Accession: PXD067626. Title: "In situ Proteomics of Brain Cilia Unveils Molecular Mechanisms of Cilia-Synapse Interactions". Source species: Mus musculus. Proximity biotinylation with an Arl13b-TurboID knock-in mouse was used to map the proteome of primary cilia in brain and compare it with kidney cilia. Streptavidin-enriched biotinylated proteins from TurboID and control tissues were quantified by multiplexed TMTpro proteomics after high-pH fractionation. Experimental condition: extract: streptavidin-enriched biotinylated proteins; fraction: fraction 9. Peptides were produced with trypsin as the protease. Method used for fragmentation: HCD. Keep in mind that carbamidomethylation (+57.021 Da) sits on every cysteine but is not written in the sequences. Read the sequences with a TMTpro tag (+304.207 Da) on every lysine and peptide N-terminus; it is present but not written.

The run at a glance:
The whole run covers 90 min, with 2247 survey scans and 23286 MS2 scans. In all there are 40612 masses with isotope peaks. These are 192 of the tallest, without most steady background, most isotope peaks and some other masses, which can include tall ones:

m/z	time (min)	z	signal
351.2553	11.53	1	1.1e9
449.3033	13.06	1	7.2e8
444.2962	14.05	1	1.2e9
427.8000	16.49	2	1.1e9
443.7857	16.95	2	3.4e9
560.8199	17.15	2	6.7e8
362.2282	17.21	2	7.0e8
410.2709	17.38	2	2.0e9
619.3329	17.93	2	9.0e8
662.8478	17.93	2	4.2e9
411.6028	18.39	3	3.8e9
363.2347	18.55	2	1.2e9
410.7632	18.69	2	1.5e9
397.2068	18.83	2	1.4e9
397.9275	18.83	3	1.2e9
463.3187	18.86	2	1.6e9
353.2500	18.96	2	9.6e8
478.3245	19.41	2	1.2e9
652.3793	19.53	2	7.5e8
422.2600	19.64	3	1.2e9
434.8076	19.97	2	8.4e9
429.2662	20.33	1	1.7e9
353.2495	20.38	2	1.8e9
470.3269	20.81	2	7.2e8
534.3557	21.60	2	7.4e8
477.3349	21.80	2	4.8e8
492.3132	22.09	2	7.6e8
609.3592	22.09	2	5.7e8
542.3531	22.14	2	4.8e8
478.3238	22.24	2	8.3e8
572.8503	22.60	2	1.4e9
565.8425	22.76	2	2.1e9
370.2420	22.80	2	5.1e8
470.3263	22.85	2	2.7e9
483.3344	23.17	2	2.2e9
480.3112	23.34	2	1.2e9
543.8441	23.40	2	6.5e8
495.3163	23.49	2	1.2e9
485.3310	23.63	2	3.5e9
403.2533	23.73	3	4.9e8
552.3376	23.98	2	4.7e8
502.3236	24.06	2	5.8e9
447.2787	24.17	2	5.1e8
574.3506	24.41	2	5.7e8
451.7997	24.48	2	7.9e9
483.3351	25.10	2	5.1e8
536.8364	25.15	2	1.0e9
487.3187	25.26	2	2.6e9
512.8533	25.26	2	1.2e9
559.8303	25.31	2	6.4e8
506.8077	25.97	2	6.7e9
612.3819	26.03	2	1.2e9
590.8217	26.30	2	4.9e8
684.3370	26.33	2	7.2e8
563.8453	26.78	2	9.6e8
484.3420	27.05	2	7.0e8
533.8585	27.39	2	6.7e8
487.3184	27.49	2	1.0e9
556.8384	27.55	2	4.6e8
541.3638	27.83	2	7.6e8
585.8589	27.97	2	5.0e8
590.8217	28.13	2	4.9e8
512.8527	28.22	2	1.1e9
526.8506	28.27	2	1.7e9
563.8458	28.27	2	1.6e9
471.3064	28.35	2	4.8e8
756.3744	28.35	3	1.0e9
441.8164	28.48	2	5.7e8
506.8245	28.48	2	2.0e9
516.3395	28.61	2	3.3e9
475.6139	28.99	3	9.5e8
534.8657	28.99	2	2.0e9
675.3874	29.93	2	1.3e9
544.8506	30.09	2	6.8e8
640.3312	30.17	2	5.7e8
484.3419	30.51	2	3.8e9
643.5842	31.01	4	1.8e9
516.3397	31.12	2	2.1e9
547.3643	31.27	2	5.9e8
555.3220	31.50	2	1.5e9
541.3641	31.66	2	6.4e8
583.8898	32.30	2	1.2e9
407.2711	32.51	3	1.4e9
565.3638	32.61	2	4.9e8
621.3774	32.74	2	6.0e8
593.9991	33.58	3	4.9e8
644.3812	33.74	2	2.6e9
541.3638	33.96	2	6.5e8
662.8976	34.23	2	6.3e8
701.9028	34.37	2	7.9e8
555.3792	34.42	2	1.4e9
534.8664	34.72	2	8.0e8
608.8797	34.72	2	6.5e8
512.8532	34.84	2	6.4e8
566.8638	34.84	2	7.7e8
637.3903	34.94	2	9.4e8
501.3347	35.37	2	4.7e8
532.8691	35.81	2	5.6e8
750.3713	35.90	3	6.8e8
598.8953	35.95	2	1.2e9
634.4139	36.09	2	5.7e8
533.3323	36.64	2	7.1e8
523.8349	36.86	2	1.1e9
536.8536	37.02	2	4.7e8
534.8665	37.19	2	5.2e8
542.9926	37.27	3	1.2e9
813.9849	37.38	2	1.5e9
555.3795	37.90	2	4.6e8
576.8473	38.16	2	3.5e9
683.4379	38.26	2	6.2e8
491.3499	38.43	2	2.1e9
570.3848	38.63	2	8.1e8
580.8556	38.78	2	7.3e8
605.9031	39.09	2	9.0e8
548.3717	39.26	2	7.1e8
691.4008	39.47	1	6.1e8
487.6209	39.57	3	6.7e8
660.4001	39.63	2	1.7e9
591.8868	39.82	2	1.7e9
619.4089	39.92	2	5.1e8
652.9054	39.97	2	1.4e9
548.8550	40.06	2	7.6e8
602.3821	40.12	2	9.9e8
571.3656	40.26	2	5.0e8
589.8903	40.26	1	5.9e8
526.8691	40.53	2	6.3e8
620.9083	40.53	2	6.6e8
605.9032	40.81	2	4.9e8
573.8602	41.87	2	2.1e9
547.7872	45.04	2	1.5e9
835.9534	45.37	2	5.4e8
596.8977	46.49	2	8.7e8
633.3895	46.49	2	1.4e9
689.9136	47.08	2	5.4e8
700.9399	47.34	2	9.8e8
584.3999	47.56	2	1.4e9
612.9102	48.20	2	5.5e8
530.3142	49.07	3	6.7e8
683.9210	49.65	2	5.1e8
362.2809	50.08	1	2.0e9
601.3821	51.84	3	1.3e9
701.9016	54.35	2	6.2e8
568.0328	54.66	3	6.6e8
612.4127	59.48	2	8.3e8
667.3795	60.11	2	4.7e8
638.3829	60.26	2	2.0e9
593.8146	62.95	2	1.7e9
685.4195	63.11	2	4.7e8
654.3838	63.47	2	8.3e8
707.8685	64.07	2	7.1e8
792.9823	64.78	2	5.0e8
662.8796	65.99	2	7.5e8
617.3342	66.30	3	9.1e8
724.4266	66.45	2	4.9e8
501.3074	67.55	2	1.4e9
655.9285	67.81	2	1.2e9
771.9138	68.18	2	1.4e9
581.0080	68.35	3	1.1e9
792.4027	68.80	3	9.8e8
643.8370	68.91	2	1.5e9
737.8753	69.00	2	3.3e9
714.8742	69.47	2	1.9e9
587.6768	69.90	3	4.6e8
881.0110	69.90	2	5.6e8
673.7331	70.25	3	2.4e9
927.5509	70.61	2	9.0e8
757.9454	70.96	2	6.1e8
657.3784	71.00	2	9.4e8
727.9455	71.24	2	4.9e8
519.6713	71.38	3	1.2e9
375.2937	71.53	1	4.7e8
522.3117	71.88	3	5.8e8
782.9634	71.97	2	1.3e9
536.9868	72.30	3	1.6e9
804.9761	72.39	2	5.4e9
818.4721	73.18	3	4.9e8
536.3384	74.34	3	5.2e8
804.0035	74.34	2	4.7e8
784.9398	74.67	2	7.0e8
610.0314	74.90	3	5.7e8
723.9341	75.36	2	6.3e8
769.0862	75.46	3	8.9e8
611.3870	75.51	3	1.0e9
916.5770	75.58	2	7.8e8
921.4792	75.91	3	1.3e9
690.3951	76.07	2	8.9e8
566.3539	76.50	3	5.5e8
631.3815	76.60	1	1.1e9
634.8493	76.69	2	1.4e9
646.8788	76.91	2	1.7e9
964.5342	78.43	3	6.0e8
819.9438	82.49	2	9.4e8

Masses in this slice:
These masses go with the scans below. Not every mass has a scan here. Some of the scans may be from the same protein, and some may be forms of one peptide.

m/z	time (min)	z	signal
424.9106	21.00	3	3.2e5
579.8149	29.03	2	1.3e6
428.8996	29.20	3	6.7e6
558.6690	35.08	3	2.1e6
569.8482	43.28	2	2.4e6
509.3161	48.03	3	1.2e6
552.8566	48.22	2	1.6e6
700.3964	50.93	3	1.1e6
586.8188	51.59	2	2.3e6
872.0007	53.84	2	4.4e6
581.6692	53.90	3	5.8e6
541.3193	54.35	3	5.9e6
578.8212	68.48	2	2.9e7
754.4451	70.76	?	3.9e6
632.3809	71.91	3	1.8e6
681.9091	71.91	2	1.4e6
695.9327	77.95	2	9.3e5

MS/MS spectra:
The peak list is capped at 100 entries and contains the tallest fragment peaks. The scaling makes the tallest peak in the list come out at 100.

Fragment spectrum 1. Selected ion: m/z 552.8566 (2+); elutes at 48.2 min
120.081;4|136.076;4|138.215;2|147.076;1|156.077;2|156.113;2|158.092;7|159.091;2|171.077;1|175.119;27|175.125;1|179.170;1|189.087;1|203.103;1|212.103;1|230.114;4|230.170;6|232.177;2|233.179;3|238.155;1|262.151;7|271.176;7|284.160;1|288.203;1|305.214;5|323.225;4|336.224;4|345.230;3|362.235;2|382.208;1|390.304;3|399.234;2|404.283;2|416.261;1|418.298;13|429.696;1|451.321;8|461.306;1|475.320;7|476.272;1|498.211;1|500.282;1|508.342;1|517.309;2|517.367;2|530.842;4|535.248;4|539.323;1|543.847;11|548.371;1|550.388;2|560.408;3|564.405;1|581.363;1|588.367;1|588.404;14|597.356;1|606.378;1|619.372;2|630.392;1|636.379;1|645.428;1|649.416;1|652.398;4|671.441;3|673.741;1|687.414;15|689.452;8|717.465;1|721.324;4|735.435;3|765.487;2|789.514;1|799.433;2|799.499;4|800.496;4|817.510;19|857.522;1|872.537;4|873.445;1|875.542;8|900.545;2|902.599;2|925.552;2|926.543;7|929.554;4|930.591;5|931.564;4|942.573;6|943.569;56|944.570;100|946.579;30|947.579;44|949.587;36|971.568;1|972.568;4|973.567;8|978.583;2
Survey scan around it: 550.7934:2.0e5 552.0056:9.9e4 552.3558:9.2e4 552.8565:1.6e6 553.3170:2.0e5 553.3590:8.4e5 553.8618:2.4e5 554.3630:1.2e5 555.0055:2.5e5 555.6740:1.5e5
Peak assignments: 158.092 is y_1-NH3+; 175.119 is y_1+; 271.176 is y_2-NH3+; 288.203 is y_2+; 305.214 is cleaved tag; 390.304 is a_1+; 399.234 is y_3-NH3+; 416.261 is y_3+; 418.298 is b_1+; 475.320 is b_2+; 500.282 is y_4-NH3+; 517.309 is y_4+; 543.847 is prec-H2O++; 560.408 is a_3+; 588.404 is b_3+; 630.392 is y_5+; 671.441 is b_4-H2O+; 687.414 is y_6+; 689.452 is b_4+; 789.514 is a_5+; 799.499 is b_5-H2O+; 817.510 is b_5+; 902.599 is a_6+; 930.591 is b_6+
Best hit: LGITQLR (99%)
Protein: Phenylalanine--tRNA ligase alpha subunit (Farsa, Q8C0C7)

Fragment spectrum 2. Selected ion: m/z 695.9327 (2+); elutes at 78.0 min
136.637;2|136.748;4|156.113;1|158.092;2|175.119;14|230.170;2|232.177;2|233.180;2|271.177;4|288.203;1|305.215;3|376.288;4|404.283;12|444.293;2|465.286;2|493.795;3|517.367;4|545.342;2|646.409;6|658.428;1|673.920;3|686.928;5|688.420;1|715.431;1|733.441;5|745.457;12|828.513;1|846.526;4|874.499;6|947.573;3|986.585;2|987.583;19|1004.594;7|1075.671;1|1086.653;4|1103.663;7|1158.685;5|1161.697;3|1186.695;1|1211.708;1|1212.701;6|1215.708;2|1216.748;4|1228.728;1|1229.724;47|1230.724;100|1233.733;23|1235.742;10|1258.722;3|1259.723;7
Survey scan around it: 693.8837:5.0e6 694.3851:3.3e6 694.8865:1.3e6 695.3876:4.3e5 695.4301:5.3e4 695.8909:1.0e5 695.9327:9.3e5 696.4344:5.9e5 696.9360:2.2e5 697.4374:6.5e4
Peak assignments: 158.092 is y_1-NH3+; 175.119 is y_1+; 271.177 is y_2-NH3+; 288.203 is y_2+; 305.215 is cleaved tag; 376.288 is a_1+; 404.283 is b_1+; 444.293 is y_4+; 517.367 is b_2+; 545.342 is y_5+; 646.409 is b_3+; 658.428 is y_6+; 686.928 is prec-H2O++; 715.431 is b_4-H2O+; 733.441 is b_4+; 745.457 is y_7+; 828.513 is b_5-H2O+; 846.526 is b_5+; 874.499 is y_8+; 947.573 is b_6+; 986.585 is b_7-H2O+; 987.583 is y_9+; 1004.594 is b_7+; 1075.671 is a_8+; 1103.663 is b_8+; 1216.748 is b_9+
Best hit: VLESLTGVLR (99%)
Protein: Importin-4 (Ipo4, Q8VI75)

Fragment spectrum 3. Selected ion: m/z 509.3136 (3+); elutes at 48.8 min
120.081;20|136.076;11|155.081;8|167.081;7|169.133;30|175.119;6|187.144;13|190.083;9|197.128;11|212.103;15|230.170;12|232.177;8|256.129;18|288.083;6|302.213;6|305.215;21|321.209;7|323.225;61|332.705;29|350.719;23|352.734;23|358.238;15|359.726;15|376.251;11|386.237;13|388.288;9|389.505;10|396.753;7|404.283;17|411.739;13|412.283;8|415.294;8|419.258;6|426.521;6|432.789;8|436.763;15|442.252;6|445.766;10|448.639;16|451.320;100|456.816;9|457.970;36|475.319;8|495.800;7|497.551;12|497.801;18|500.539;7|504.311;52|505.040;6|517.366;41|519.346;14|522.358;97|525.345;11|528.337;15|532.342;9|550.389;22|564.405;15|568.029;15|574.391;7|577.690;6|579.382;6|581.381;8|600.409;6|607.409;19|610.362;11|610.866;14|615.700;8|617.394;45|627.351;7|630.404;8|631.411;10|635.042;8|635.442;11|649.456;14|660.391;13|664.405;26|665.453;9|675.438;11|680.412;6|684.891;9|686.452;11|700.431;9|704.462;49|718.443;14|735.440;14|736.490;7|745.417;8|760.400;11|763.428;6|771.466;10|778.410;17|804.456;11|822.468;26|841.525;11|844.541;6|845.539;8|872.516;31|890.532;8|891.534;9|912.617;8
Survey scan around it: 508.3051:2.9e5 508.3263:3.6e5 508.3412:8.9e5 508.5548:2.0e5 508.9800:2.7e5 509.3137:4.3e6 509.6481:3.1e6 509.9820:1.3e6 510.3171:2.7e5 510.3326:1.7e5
Peak assignments: 256.129 is internal ASP; 305.215 is cleaved tag; 352.734 is y_4++; 404.283 is b_1+; 451.320 is y_1+; 517.366 is b_2+; 607.409 is y_3+; 664.405 is b_3+; 686.452 is y_4-H2O+; 704.462 is y_4+; 735.440 is b_4+; 804.456 is b_5-H2O+; 822.468 is b_5+
Best hit: VLM[Oxidation]ASPVGK (95%); alternatively VLM[Oxidation]ASPGVK (5%)
Protein: Importin-4 (Ipo4, Q8VI75)

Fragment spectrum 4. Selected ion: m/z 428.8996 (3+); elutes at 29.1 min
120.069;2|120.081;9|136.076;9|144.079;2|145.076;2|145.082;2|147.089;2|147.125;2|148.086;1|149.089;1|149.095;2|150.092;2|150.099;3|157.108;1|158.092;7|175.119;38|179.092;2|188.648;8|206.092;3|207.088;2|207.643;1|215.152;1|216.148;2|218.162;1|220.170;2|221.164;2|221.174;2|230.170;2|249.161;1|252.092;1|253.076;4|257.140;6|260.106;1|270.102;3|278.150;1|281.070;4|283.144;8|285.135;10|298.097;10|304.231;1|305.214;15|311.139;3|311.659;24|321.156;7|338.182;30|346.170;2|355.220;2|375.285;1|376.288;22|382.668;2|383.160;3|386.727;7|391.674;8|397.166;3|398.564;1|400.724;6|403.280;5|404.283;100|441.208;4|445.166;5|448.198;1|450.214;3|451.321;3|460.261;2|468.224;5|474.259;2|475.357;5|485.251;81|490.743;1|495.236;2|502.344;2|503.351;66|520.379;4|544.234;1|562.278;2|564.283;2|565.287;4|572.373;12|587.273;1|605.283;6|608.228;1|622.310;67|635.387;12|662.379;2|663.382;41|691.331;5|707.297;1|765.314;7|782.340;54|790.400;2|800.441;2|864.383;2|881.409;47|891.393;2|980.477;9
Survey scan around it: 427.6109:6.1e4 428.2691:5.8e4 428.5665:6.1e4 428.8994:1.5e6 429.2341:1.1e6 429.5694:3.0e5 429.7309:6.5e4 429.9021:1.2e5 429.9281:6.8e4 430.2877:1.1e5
Peak assignments: 120.081 is imm F; 136.076 is imm Y; 157.108 is y_1-H2O+; 158.092 is y_1-NH3+; 175.119 is y_1+; 257.140 is internal HF-CO; 260.106 is internal VC; 270.102 is internal CH-CO; 283.144 is internal FY-CO; 285.135 is internal HF; 298.097 is internal CH; 305.214 is cleaved tag; 311.139 is internal FY; 311.659 is y_4++; 321.156 is y_2-NH3+; 338.182 is y_2+; 376.288 is a_1+; 383.160 is y_5-NH3++; 391.674 is y_5++; 397.166 is internal VCH; 400.724 is b_4++; 404.283 is b_1+; 441.208 is y_6++; 445.166 is internal CHF; 448.198 is internal HFY; 468.224 is y_3-NH3+; 474.259 is b_5++; 475.357 is a_2+; 485.251 is y_3+; 503.351 is b_2+; 544.234 is internal VCHF; 605.283 is y_4-NH3+; 608.228 is internal CHFY; 622.310 is y_4+; 635.387 is a_3+; 663.382 is b_3+; 765.314 is y_5-NH3+; 782.340 is y_5+; 800.441 is b_4+; 864.383 is y_6-NH3+; 881.409 is y_6+
Best hit: VVCHFYR (99%)
Protein: Thioredoxin domain-containing protein 9 (Txndc9, Q9CQ79)

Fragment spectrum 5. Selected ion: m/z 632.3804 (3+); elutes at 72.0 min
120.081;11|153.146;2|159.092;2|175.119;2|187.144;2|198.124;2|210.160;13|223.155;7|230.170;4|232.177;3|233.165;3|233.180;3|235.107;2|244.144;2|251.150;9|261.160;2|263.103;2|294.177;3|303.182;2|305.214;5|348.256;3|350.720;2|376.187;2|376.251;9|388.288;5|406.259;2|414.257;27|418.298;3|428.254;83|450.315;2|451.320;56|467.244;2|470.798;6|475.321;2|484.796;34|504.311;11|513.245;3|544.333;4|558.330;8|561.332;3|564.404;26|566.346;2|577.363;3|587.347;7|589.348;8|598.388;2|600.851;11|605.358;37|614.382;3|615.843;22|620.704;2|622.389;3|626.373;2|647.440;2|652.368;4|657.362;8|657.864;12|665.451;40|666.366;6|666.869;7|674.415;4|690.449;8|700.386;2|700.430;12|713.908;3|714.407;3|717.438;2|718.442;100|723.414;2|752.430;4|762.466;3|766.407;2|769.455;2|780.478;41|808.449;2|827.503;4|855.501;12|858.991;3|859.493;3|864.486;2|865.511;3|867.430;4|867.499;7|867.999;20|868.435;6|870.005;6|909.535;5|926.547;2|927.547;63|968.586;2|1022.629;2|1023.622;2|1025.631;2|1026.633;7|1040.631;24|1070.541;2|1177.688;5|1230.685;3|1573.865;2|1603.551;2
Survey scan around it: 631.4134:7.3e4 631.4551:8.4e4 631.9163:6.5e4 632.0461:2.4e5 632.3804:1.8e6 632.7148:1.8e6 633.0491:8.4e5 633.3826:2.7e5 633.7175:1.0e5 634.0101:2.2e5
Peak assignments: 120.081 is imm F; 223.155 is internal LH-CO; 233.165 is internal LF-CO; 235.107 is internal FD-CO; 251.150 is internal LH; 261.160 is internal LF; 263.103 is internal FD; 305.214 is cleaved tag; 348.256 is a_1+; 376.187 is internal LFD; 376.251 is b_1+; 428.254 is b_5++; 451.320 is y_1+; 484.796 is b_6++; 504.311 is b_2+; 513.245 is internal HLFD; 558.330 is b_7++; 564.404 is y_2+; 577.363 is a_3+; 587.347 is b_3-H2O+; 589.348 is y_7++; 605.358 is b_3+; 615.843 is b_8++; 626.373 is prec-H2O+++; 647.440 is y_3-H2O+; 657.362 is b_9-H2O++; 657.864 is b_9-H2O++ 13C; 665.451 is y_3+; 666.366 is b_9++; 666.869 is b_9++ 13C; 690.449 is a_4+; 700.430 is b_4-H2O+; 713.908 is b_10-H2O++; 714.407 is b_10-H2O++ 13C; 718.442 is b_4+; 762.466 is y_4-H2O+; 780.478 is y_4+; 827.503 is a_5+; 855.501 is b_5+; 909.535 is y_5-H2O+; 927.547 is y_5+; 968.586 is b_6+; 1022.629 is y_6-H2O+; 1040.631 is y_6+; 1177.688 is y_7+; 1230.685 is b_8+
Best hit: AQTLHLFDTLK (99%)
Protein: Neuroblastoma amplified sequence (Nbas, E9Q411)

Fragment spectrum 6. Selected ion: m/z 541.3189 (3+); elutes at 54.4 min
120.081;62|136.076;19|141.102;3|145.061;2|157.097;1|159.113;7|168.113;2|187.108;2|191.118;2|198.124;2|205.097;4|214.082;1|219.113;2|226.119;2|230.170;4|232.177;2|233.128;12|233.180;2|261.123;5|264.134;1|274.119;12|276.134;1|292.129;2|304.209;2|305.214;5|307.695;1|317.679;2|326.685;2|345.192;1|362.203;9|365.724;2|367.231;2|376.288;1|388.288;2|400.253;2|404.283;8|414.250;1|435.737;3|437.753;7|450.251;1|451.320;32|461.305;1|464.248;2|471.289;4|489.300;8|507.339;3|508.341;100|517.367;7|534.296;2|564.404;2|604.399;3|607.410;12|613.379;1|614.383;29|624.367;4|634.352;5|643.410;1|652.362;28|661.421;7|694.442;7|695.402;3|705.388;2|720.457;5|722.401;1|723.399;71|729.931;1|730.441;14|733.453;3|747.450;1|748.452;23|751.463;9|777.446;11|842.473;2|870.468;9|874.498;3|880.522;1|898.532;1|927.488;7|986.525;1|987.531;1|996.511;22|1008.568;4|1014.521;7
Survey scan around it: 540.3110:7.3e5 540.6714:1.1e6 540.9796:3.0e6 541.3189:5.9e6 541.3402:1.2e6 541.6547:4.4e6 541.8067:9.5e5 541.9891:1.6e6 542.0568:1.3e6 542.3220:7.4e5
Peak assignments: 136.076 is imm Y; 305.214 is cleaved tag; 307.695 is y_2++; 376.288 is a_1+; 404.283 is b_1+; 437.753 is y_4++; 451.320 is y_1+; 517.367 is b_2+; 604.399 is b_3+; 614.383 is y_2+; 643.410 is b_4-H2O+; 661.421 is b_4+; 720.457 is a_5+; 730.441 is b_5-H2O+; 748.452 is b_5+; 777.446 is y_3+; 874.498 is y_4+; 1008.568 is b_7+
Best hit: VLSGSPYYK (99%)
Protein: Neuroblastoma amplified sequence (Nbas, E9Q411)
Probable co-eluting peptide: PSYAFGSVGK [z=3] - 489.300 is b_2+; 508.341 is y_2+; 607.410 is y_3+; 652.362 is b_3+; 694.442 is y_4+; 723.399 is b_4+; 751.463 is y_5+; 870.468 is b_5+; 898.532 is y_6+; 927.488 is b_6+; 1014.521 is b_7+

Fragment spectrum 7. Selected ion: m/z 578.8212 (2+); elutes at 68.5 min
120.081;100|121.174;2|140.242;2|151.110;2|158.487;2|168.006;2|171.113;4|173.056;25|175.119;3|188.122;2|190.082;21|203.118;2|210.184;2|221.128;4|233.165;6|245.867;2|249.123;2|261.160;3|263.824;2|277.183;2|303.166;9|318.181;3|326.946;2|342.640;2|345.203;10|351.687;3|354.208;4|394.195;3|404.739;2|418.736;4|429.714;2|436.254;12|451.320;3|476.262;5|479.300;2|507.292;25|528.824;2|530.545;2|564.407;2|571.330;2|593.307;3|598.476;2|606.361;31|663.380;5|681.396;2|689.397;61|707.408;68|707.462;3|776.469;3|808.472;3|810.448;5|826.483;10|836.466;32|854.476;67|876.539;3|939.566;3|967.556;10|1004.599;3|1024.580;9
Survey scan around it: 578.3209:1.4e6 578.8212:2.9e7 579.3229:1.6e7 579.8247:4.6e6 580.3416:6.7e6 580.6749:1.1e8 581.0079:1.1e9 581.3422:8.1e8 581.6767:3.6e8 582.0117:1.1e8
Peak assignments: 120.081 is imm F; 171.113 is internal AV; 173.056 is y_2-NH3+; 190.082 is y_2+; 221.128 is internal TF-CO; 233.165 is internal FI-CO; 249.123 is internal TF; 261.160 is internal FI; 303.166 is y_3+; 318.181 is internal FIG; 436.254 is b_1+; 479.300 is a_2+; 507.292 is b_2+; 606.361 is b_3+; 689.397 is b_4-H2O+; 707.408 is b_4+; 826.483 is a_5+; 836.466 is b_5-H2O+; 854.476 is b_5+; 939.566 is a_6+; 967.556 is b_6+; 1024.580 is b_7+
Best hit: MAVTFIGN (99%)
Protein: Tubulin beta-5 chain (Tubb5, P99024)

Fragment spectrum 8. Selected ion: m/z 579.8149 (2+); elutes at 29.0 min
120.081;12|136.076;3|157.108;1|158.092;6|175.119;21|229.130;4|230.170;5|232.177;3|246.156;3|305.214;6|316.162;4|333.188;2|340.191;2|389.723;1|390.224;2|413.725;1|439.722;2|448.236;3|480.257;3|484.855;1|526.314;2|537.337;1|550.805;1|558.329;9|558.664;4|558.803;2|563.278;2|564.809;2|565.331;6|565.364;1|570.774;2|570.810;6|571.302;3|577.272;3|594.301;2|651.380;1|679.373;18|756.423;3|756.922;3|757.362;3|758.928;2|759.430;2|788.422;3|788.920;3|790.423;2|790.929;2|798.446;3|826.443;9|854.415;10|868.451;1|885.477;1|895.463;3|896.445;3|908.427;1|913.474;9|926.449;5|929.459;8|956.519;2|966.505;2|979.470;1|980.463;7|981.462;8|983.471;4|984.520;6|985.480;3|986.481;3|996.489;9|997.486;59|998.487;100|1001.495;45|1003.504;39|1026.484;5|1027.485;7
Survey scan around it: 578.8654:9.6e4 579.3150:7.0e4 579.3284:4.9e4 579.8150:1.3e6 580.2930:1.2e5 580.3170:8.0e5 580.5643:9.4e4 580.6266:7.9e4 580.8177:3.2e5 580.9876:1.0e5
Peak assignments: 120.081 is imm F; 136.076 is imm Y; 157.108 is y_1-H2O+; 158.092 is y_1-NH3+; 175.119 is y_1+; 229.130 is y_2-NH3+; 246.156 is y_2+; 305.214 is cleaved tag; 316.162 is y_3-NH3+; 333.188 is y_3+; 480.257 is y_4+; 537.337 is a_2+; 565.331 is b_2+; 570.810 is prec-H2O++; 571.302 is prec-NH3++; 577.272 is y_5-NH3+; 594.301 is y_5+; 651.380 is a_3+; 679.373 is b_3+; 757.362 is y_6+; 798.446 is a_4+; 826.443 is b_4+; 885.477 is a_5+; 895.463 is b_5-H2O+; 896.445 is b_5-NH3+; 913.474 is b_5+; 956.519 is a_6+; 966.505 is b_6-H2O+; 984.520 is b_6+
Best hit: PYNFSAR (99%)
Protein: Phenylalanine--tRNA ligase alpha subunit (Farsa, Q8C0C7)

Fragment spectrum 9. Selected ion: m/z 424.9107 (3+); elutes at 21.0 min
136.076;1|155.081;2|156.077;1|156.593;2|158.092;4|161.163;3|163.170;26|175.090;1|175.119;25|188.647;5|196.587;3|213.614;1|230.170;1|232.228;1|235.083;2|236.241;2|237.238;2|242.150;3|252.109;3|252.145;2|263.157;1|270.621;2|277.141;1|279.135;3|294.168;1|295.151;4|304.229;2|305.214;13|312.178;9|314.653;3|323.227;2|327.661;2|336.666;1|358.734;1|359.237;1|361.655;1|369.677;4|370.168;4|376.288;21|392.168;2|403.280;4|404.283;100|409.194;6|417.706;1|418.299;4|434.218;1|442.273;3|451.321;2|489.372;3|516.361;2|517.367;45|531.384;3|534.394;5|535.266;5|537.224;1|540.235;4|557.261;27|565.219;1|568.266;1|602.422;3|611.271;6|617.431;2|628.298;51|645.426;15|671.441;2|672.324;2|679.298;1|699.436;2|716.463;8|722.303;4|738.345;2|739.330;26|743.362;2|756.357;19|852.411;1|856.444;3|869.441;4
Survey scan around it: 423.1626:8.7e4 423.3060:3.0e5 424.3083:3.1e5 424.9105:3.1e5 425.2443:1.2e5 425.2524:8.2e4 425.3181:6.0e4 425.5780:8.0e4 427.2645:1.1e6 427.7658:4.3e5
Peak assignments: 156.593 is y_2++; 158.092 is y_1-NH3+; 175.119 is y_1+; 213.614 is y_3++; 242.150 is internal IQ; 252.109 is internal NH; 270.621 is y_4-NH3++; 279.135 is y_4++; 294.168 is y_2-H2O+; 295.151 is y_2-NH3+; 305.214 is cleaved tag; 312.178 is y_2+; 314.653 is y_5++; 370.168 is y_6-NH3++; 376.288 is a_1+; 404.283 is b_1+; 409.194 is y_3-NH3+; 489.372 is a_2+; 517.367 is b_2+; 540.235 is y_4-NH3+; 557.261 is y_4+; 611.271 is y_5-NH3+; 617.431 is a_3+; 628.298 is y_5+; 645.426 is b_3+; 699.436 is b_4-NH3+; 716.463 is b_4+; 739.330 is y_6-NH3+; 756.357 is y_6+; 852.411 is y_7-NH3+; 869.441 is y_7+
Best hit: VIQAMNHR (99%)
Protein: DnaJ heat shock protein family (Hsp40) member C13 (Dnajc13, D4AFX7)

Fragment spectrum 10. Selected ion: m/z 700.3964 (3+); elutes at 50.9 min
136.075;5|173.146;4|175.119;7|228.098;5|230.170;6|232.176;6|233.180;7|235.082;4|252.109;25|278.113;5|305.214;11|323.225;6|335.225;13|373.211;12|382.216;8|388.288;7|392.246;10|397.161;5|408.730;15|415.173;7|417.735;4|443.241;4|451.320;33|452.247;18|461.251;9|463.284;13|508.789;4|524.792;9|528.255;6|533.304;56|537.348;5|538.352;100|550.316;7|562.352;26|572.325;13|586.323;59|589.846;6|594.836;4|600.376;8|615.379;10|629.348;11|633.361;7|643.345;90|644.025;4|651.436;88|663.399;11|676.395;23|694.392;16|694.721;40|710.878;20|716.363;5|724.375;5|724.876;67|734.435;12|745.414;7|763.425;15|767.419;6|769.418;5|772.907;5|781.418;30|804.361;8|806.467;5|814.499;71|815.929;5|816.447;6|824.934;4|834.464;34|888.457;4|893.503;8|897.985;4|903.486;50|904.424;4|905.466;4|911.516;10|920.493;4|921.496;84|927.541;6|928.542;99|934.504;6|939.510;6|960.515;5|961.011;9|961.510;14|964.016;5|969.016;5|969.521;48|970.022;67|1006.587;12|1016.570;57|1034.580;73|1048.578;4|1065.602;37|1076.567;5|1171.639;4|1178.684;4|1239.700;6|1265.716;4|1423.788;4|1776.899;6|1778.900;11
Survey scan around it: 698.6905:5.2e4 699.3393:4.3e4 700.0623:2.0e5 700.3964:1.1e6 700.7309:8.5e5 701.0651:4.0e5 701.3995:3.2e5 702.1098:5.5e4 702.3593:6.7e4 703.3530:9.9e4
Peak assignments: 136.075 is imm Y; 252.109 is internal HN; 278.113 is internal NY; 305.214 is cleaved tag; 392.246 is b_1+; 415.173 is internal HNY; 451.320 is y_1+; 463.284 is b_2+; 524.792 is y_6-NH3++; 528.255 is internal IHNY; 533.304 is y_6++; 538.352 is y_2+; 562.352 is b_3+; 586.323 is b_9++; 589.846 is y_7++; 633.361 is y_8++; 643.345 is b_10++; 651.436 is y_3+; 676.395 is b_4+; 694.392 is prec-H2O+++; 694.721 is prec-NH3+++; 716.363 is b_11-NH3++; 724.876 is b_11++; 745.414 is b_5-H2O+; 763.425 is b_5+; 769.418 is y_11++; 772.907 is b_12-NH3++; 781.418 is b_12++; 806.467 is a_6+; 814.499 is y_4+; 815.929 is b_13-H2O++; 816.447 is b_6-H2O+; 824.934 is b_13++; 834.464 is b_6+; 893.503 is a_7+; 903.486 is b_7-H2O+; 911.516 is y_5-NH3+; 921.496 is b_7+; 928.542 is y_5+; 1006.587 is a_8+; 1016.570 is b_8-H2O+; 1034.580 is b_8+; 1048.578 is y_6-NH3+; 1065.602 is y_6+; 1171.639 is b_9+; 1178.684 is y_7+; 1265.716 is y_8+; 1423.788 is y_10+
Best hit: SAVNSASIHNYLSK (99%)
Protein: Neuroblastoma amplified sequence (Nbas, E9Q411)

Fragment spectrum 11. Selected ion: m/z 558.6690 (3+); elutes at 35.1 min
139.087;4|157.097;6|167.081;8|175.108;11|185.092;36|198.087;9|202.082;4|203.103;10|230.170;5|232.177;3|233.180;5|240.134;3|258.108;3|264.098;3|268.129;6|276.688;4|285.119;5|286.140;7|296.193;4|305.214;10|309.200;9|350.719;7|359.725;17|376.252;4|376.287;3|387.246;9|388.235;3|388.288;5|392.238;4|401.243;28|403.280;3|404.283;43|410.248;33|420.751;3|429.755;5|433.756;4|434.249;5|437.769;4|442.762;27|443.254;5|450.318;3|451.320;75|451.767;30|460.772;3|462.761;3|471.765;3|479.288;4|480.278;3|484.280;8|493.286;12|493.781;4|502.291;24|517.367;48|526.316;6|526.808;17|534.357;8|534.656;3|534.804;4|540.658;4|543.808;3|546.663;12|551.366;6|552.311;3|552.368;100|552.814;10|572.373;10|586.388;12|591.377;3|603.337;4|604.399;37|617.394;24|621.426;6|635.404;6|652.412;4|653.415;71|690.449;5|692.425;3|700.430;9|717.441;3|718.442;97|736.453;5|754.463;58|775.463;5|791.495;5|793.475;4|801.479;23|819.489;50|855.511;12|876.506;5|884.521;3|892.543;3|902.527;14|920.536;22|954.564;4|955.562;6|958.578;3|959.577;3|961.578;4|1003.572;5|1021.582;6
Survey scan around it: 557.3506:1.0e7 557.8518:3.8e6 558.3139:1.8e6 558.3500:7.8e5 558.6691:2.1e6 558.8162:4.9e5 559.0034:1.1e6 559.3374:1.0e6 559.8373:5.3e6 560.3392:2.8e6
Peak assignments: 175.108 is internal TT-CO; 185.092 is internal TT-H2O; 202.082 is internal SN; 203.103 is internal TT; 276.688 is y_2++; 305.214 is cleaved tag; 376.287 is a_1+; 404.283 is b_1+; 451.320 is y_1+; 517.367 is b_2+; 534.357 is y_2-H2O+; 552.368 is y_2+; 586.388 is b_3-H2O+; 604.399 is b_3+; 635.404 is y_3-H2O+; 653.415 is y_3+; 690.449 is a_4+; 700.430 is b_4-H2O+; 718.442 is b_4+; 736.453 is y_4-H2O+; 754.463 is y_4+; 791.495 is a_5+; 801.479 is b_5-H2O+; 819.489 is b_5+; 855.511 is y_5+; 892.543 is a_6+; 902.527 is b_6-H2O+; 920.536 is b_6+; 1003.572 is b_7-H2O+; 1021.582 is b_7+
Best hit: VLSNTTTTTK (99%)
Protein: Neuroblastoma amplified sequence (Nbas, E9Q411)

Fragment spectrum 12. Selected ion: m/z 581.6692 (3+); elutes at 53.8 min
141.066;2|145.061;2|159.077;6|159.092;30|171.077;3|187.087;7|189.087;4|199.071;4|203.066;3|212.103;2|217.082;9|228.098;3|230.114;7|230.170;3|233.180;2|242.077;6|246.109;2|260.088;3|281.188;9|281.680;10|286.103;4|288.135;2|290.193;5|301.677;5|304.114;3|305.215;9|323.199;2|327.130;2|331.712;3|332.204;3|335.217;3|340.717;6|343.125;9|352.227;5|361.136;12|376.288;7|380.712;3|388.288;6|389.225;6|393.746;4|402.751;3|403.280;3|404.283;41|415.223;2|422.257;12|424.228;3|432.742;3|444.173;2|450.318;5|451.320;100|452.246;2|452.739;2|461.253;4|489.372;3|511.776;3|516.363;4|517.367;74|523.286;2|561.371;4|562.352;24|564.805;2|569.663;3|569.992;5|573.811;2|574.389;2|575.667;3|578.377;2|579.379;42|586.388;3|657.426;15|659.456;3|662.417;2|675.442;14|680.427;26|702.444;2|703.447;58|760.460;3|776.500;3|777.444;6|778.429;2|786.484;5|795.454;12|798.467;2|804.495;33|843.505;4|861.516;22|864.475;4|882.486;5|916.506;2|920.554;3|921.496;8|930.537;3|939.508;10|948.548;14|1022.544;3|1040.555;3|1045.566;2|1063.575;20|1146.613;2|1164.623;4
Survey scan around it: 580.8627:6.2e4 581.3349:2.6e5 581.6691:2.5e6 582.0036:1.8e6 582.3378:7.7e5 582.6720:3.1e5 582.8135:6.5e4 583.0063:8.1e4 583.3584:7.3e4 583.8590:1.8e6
Peak assignments: 141.066 is internal TG-H2O; 145.061 is internal GS; 159.077 is internal TG; 159.092 is imm W; 189.087 is internal DT-CO; 199.071 is internal DT-H2O; 203.066 is internal SD; 212.103 is internal TQ-H2O; 217.082 is internal DT; 228.098 is internal TGS-H2O; 230.114 is internal TQ; 242.077 is internal GSD-H2O; 246.109 is internal TGS; 260.088 is internal GSD; 281.680 is y_2-NH3++; 286.103 is internal SDT-H2O; 288.135 is internal WT; 290.193 is y_2++; 304.114 is internal SDT; 305.215 is cleaved tag; 331.712 is y_3-H2O++; 332.204 is y_3-NH3++; 340.717 is y_3++; 361.136 is internal TGSD; 376.288 is a_1+; 389.225 is y_4-H2O++; 404.283 is b_1+; 432.742 is y_5-H2O++; 451.320 is y_1+; 461.253 is y_6-H2O++; 489.372 is a_2+; 511.776 is y_7-H2O++; 517.367 is b_2+; 561.371 is y_2-H2O+; 562.352 is y_2-NH3+; 575.667 is prec-H2O+++; 579.379 is y_2+; 662.417 is y_3-H2O+; 680.427 is y_3+; 703.447 is b_3+; 776.500 is a_4+; 777.444 is y_4-H2O+; 778.429 is y_4-NH3+; 786.484 is b_4-H2O+; 795.454 is y_4+; 804.495 is b_4+; 843.505 is b_5-H2O+; 861.516 is b_5+; 864.475 is y_5-H2O+; 882.486 is y_5+; 920.554 is a_6+; 921.496 is y_6-H2O+; 930.537 is b_6-H2O+; 939.508 is y_6+; 948.548 is b_6+; 1022.544 is y_7-H2O+; 1040.555 is y_7+; 1045.566 is b_7-H2O+; 1063.575 is b_7+; 1146.613 is b_8-H2O+; 1164.623 is b_8+
Best hit: VIWTGSDTQK (99%)
Protein: Geranylgeranyl transferase type-2 subunit alpha (Rabggta, Q9JHK4)

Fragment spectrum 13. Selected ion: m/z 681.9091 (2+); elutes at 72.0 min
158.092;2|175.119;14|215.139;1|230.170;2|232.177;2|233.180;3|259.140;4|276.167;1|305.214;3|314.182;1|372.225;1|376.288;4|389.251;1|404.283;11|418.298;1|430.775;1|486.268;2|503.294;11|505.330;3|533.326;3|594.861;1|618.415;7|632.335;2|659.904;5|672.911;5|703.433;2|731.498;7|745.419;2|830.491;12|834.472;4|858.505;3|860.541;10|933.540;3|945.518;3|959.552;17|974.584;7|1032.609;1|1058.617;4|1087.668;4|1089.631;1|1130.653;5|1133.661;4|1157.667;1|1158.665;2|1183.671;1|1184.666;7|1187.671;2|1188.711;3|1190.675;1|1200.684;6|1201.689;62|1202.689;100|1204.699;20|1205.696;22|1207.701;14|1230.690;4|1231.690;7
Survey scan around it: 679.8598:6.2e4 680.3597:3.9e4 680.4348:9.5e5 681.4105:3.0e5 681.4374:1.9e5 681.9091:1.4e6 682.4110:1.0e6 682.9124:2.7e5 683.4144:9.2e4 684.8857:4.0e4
Peak assignments: 158.092 is y_1-NH3+; 175.119 is y_1+; 305.214 is cleaved tag; 314.182 is y_3-NH3+; 418.298 is b_1+; 505.330 is a_2+; 533.326 is b_2+; 703.433 is b_4+; 830.491 is y_8+; 834.472 is b_5+; 933.540 is b_6+; 945.518 is y_9+; 1032.609 is b_7+; 1089.631 is b_8+
Best hit: LDGLMVVGVR (90%)
Protein: Disco-interacting protein 2 homolog A (Dip2a, Q8BWT5)
Probable co-eluting peptide: VTLLENLTR [z=2] - 276.167 is y_2+; 389.251 is y_3+; 503.294 is y_4+; 618.415 is b_3+; 632.335 is y_5+; 731.498 is b_4+; 745.419 is y_6+; 858.505 is y_7+; 860.541 is b_5+; 959.552 is y_8+; 974.584 is b_6+; 1087.668 is b_7+; 1188.711 is b_8+

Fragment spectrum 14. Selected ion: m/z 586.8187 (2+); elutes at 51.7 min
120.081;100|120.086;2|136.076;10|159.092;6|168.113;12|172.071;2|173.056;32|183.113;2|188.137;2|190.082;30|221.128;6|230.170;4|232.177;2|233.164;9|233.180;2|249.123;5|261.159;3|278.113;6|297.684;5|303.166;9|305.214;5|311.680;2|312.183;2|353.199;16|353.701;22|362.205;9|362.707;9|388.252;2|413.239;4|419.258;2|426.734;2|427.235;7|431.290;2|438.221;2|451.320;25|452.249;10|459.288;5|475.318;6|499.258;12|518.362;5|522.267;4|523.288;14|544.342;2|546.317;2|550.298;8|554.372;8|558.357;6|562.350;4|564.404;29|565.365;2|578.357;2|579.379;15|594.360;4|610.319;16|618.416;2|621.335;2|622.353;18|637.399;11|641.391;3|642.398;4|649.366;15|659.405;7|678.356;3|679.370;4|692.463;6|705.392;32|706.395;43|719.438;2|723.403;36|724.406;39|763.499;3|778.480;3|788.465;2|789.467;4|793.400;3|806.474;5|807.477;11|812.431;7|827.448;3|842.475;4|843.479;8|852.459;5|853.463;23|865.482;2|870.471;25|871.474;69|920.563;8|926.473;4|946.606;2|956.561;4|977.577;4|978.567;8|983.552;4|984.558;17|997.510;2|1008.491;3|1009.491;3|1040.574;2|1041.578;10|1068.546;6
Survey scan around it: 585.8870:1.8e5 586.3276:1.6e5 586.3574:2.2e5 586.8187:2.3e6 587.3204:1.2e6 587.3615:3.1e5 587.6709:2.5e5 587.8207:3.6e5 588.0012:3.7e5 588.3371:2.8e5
Compared with scan 7, the neutral mass is about 16.00 Da heavier. The peaks in common include scan 7's y_2+ and y_3+. Moved by the same mass: scan 7's b_1+ to 452.249, b_2+ to 523.288, b_3+ to 622.353, b_4+ to 723.403, b_5+ to 870.471.
Peak assignments: 120.081 is imm F; 172.071 is y_2-H2O+; 173.056 is y_2-NH3+; 190.082 is y_2+; 303.166 is y_3+; 305.214 is cleaved tag; 362.205 is internal TFI; 452.249 is b_1+; 459.288 is b_2-CH4SO+; 523.288 is b_2+; 558.357 is b_3-CH4SO+; 594.360 is a_3+; 622.353 is b_3+; 659.405 is b_4-CH4SO+; 705.392 is b_4-H2O+; 723.403 is b_4+; 806.474 is b_5-CH4SO+; 842.475 is a_5+; 852.459 is b_5-H2O+; 870.471 is b_5+; 983.552 is b_6+; 1040.574 is b_7+
Best hit: M[Oxidation]AVTFIGN (99%)
Protein: Tubulin beta-5 chain (Tubb5, P99024)

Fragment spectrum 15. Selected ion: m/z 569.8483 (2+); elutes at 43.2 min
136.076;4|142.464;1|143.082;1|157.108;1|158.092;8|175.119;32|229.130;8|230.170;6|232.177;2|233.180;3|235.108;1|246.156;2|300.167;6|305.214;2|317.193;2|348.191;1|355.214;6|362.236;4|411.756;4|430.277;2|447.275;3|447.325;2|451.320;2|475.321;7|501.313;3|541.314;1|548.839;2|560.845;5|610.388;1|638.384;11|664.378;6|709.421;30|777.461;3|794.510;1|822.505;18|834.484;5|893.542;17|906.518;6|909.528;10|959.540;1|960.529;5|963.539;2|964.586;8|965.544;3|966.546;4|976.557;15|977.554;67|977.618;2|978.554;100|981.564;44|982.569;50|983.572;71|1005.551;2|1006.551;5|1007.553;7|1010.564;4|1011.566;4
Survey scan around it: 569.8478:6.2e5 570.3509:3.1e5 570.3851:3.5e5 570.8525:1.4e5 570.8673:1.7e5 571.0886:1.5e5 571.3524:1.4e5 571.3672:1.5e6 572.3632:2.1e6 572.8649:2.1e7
Peak assignments: 136.076 is imm Y; 157.108 is y_1-H2O+; 158.092 is y_1-NH3+; 175.119 is y_1+; 229.130 is y_2-NH3+; 246.156 is y_2+; 300.167 is y_3-NH3+; 305.214 is cleaved tag; 317.193 is y_3+; 348.191 is internal IYA; 362.236 is b_1+; 430.277 is y_4+; 447.325 is a_2+; 475.321 is b_2+; 501.313 is y_5+; 560.845 is prec-H2O++; 610.388 is a_3+; 638.384 is b_3+; 664.378 is y_6+; 709.421 is b_4+; 777.461 is y_7+; 794.510 is a_5+; 822.505 is b_5+; 893.542 is b_6+; 964.586 is b_7+
Best hit: GIYALAAR (99%)
Protein: Kinesin-like protein KIF2A (Kif2a, P28740)

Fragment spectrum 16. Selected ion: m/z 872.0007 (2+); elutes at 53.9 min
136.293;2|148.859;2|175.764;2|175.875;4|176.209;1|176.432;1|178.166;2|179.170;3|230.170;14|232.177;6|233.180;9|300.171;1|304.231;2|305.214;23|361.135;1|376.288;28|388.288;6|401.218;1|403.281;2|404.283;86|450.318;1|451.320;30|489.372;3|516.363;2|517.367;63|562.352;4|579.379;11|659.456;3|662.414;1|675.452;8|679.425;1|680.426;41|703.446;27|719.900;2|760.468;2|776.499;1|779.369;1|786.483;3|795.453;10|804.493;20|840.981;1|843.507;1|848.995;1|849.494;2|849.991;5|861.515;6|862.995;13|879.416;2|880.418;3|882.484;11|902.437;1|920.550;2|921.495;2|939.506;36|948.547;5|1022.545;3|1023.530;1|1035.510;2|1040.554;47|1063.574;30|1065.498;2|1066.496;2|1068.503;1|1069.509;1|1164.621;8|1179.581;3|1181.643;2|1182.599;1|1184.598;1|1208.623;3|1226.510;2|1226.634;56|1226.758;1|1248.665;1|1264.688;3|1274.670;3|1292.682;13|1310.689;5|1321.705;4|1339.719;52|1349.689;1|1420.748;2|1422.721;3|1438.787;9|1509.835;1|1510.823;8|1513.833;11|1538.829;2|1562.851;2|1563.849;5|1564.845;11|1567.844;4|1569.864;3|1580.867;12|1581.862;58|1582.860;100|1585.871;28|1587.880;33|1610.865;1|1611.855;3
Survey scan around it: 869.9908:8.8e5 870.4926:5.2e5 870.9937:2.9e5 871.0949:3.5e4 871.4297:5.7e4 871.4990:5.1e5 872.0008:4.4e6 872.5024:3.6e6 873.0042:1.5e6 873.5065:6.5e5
The same neutral mass as scan 12, in a different charge state and at about the same time. Shared peaks include scan 12's b_8+, y_1+, y_2+, y_3+, y_4+, y_5+, y_6+ and y_7+.
Peak assignments: 300.171 is internal IW; 305.214 is cleaved tag; 361.135 is internal TGSD; 376.288 is a_1+; 401.218 is internal IWT; 404.283 is b_1+; 451.320 is y_1+; 489.372 is a_2+; 517.367 is b_2+; 562.352 is y_2-NH3+; 579.379 is y_2+; 662.414 is y_3-H2O+; 675.452 is a_3+; 680.426 is y_3+; 703.446 is b_3+; 776.499 is a_4+; 786.483 is b_4-H2O+; 795.453 is y_4+; 804.493 is b_4+; 843.507 is b_5-H2O+; 861.515 is b_5+; 862.995 is prec-H2O++; 882.484 is y_5+; 920.550 is a_6+; 921.495 is y_6-H2O+; 939.506 is y_6+; 948.547 is b_6+; 1022.545 is y_7-H2O+; 1023.530 is y_7-NH3+; 1040.554 is y_7+; 1063.574 is b_7+; 1164.621 is b_8+; 1208.623 is y_8-H2O+; 1226.634 is y_8+; 1264.688 is a_9+; 1274.670 is b_9-H2O+; 1292.682 is b_9+; 1321.705 is y_9-H2O+; 1339.719 is y_9+
Best hit: VIWTGSDTQK (99%)
Protein: Geranylgeranyl transferase type-2 subunit alpha (Rabggta, Q9JHK4)

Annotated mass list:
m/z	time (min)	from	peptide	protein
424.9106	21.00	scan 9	VIQAMNHR	Dnajc13
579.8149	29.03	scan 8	PYNFSAR	Farsa
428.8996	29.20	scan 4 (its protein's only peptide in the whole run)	VVCHFYR	Txndc9 (rests on one peptide)
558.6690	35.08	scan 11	VLSNTTTTTK	Nbas
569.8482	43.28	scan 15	GIYALAAR	Kif2a
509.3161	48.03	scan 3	VLM[Oxidation]ASPVGK	Ipo4
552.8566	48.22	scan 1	LGITQLR	Farsa
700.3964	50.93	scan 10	SAVNSASIHNYLSK	Nbas
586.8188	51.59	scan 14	M[Oxidation]AVTFIGN	Tubb5
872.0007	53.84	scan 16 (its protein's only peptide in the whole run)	VIWTGSDTQK	Rabggta (rests on one peptide)
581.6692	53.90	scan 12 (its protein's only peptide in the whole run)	VIWTGSDTQK	Rabggta (rests on one peptide)
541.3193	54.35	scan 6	VLSGSPYYK	Nbas
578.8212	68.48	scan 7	MAVTFIGN	Tubb5
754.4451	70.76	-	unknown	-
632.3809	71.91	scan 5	AQTLHLFDTLK	Nbas
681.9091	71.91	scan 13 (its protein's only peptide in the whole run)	LDGLMVVGVR	Dip2a (rests on one peptide)
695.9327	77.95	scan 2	VLESLTGVLR	Ipo4

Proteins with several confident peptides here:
- Scans 1 and 8: 2 peptides of Phenylalanine--tRNA ligase alpha subunit (Farsa, Q8C0C7). These scans cover residues 209-215 and 398-404 of its 508 residues.
- Scans 2 and 3: 2 peptides of Importin-4 (Ipo4, Q8VI75). These scans cover residues 773-782 and 969-977 of its 1082 residues.
- Scans 5, 6, 10 and 11: 4 peptides of Neuroblastoma amplified sequence (Nbas, E9Q411). These scans cover residues 275-283, 563-576, 1414-1423 and 1708-1718 of its 2356 residues.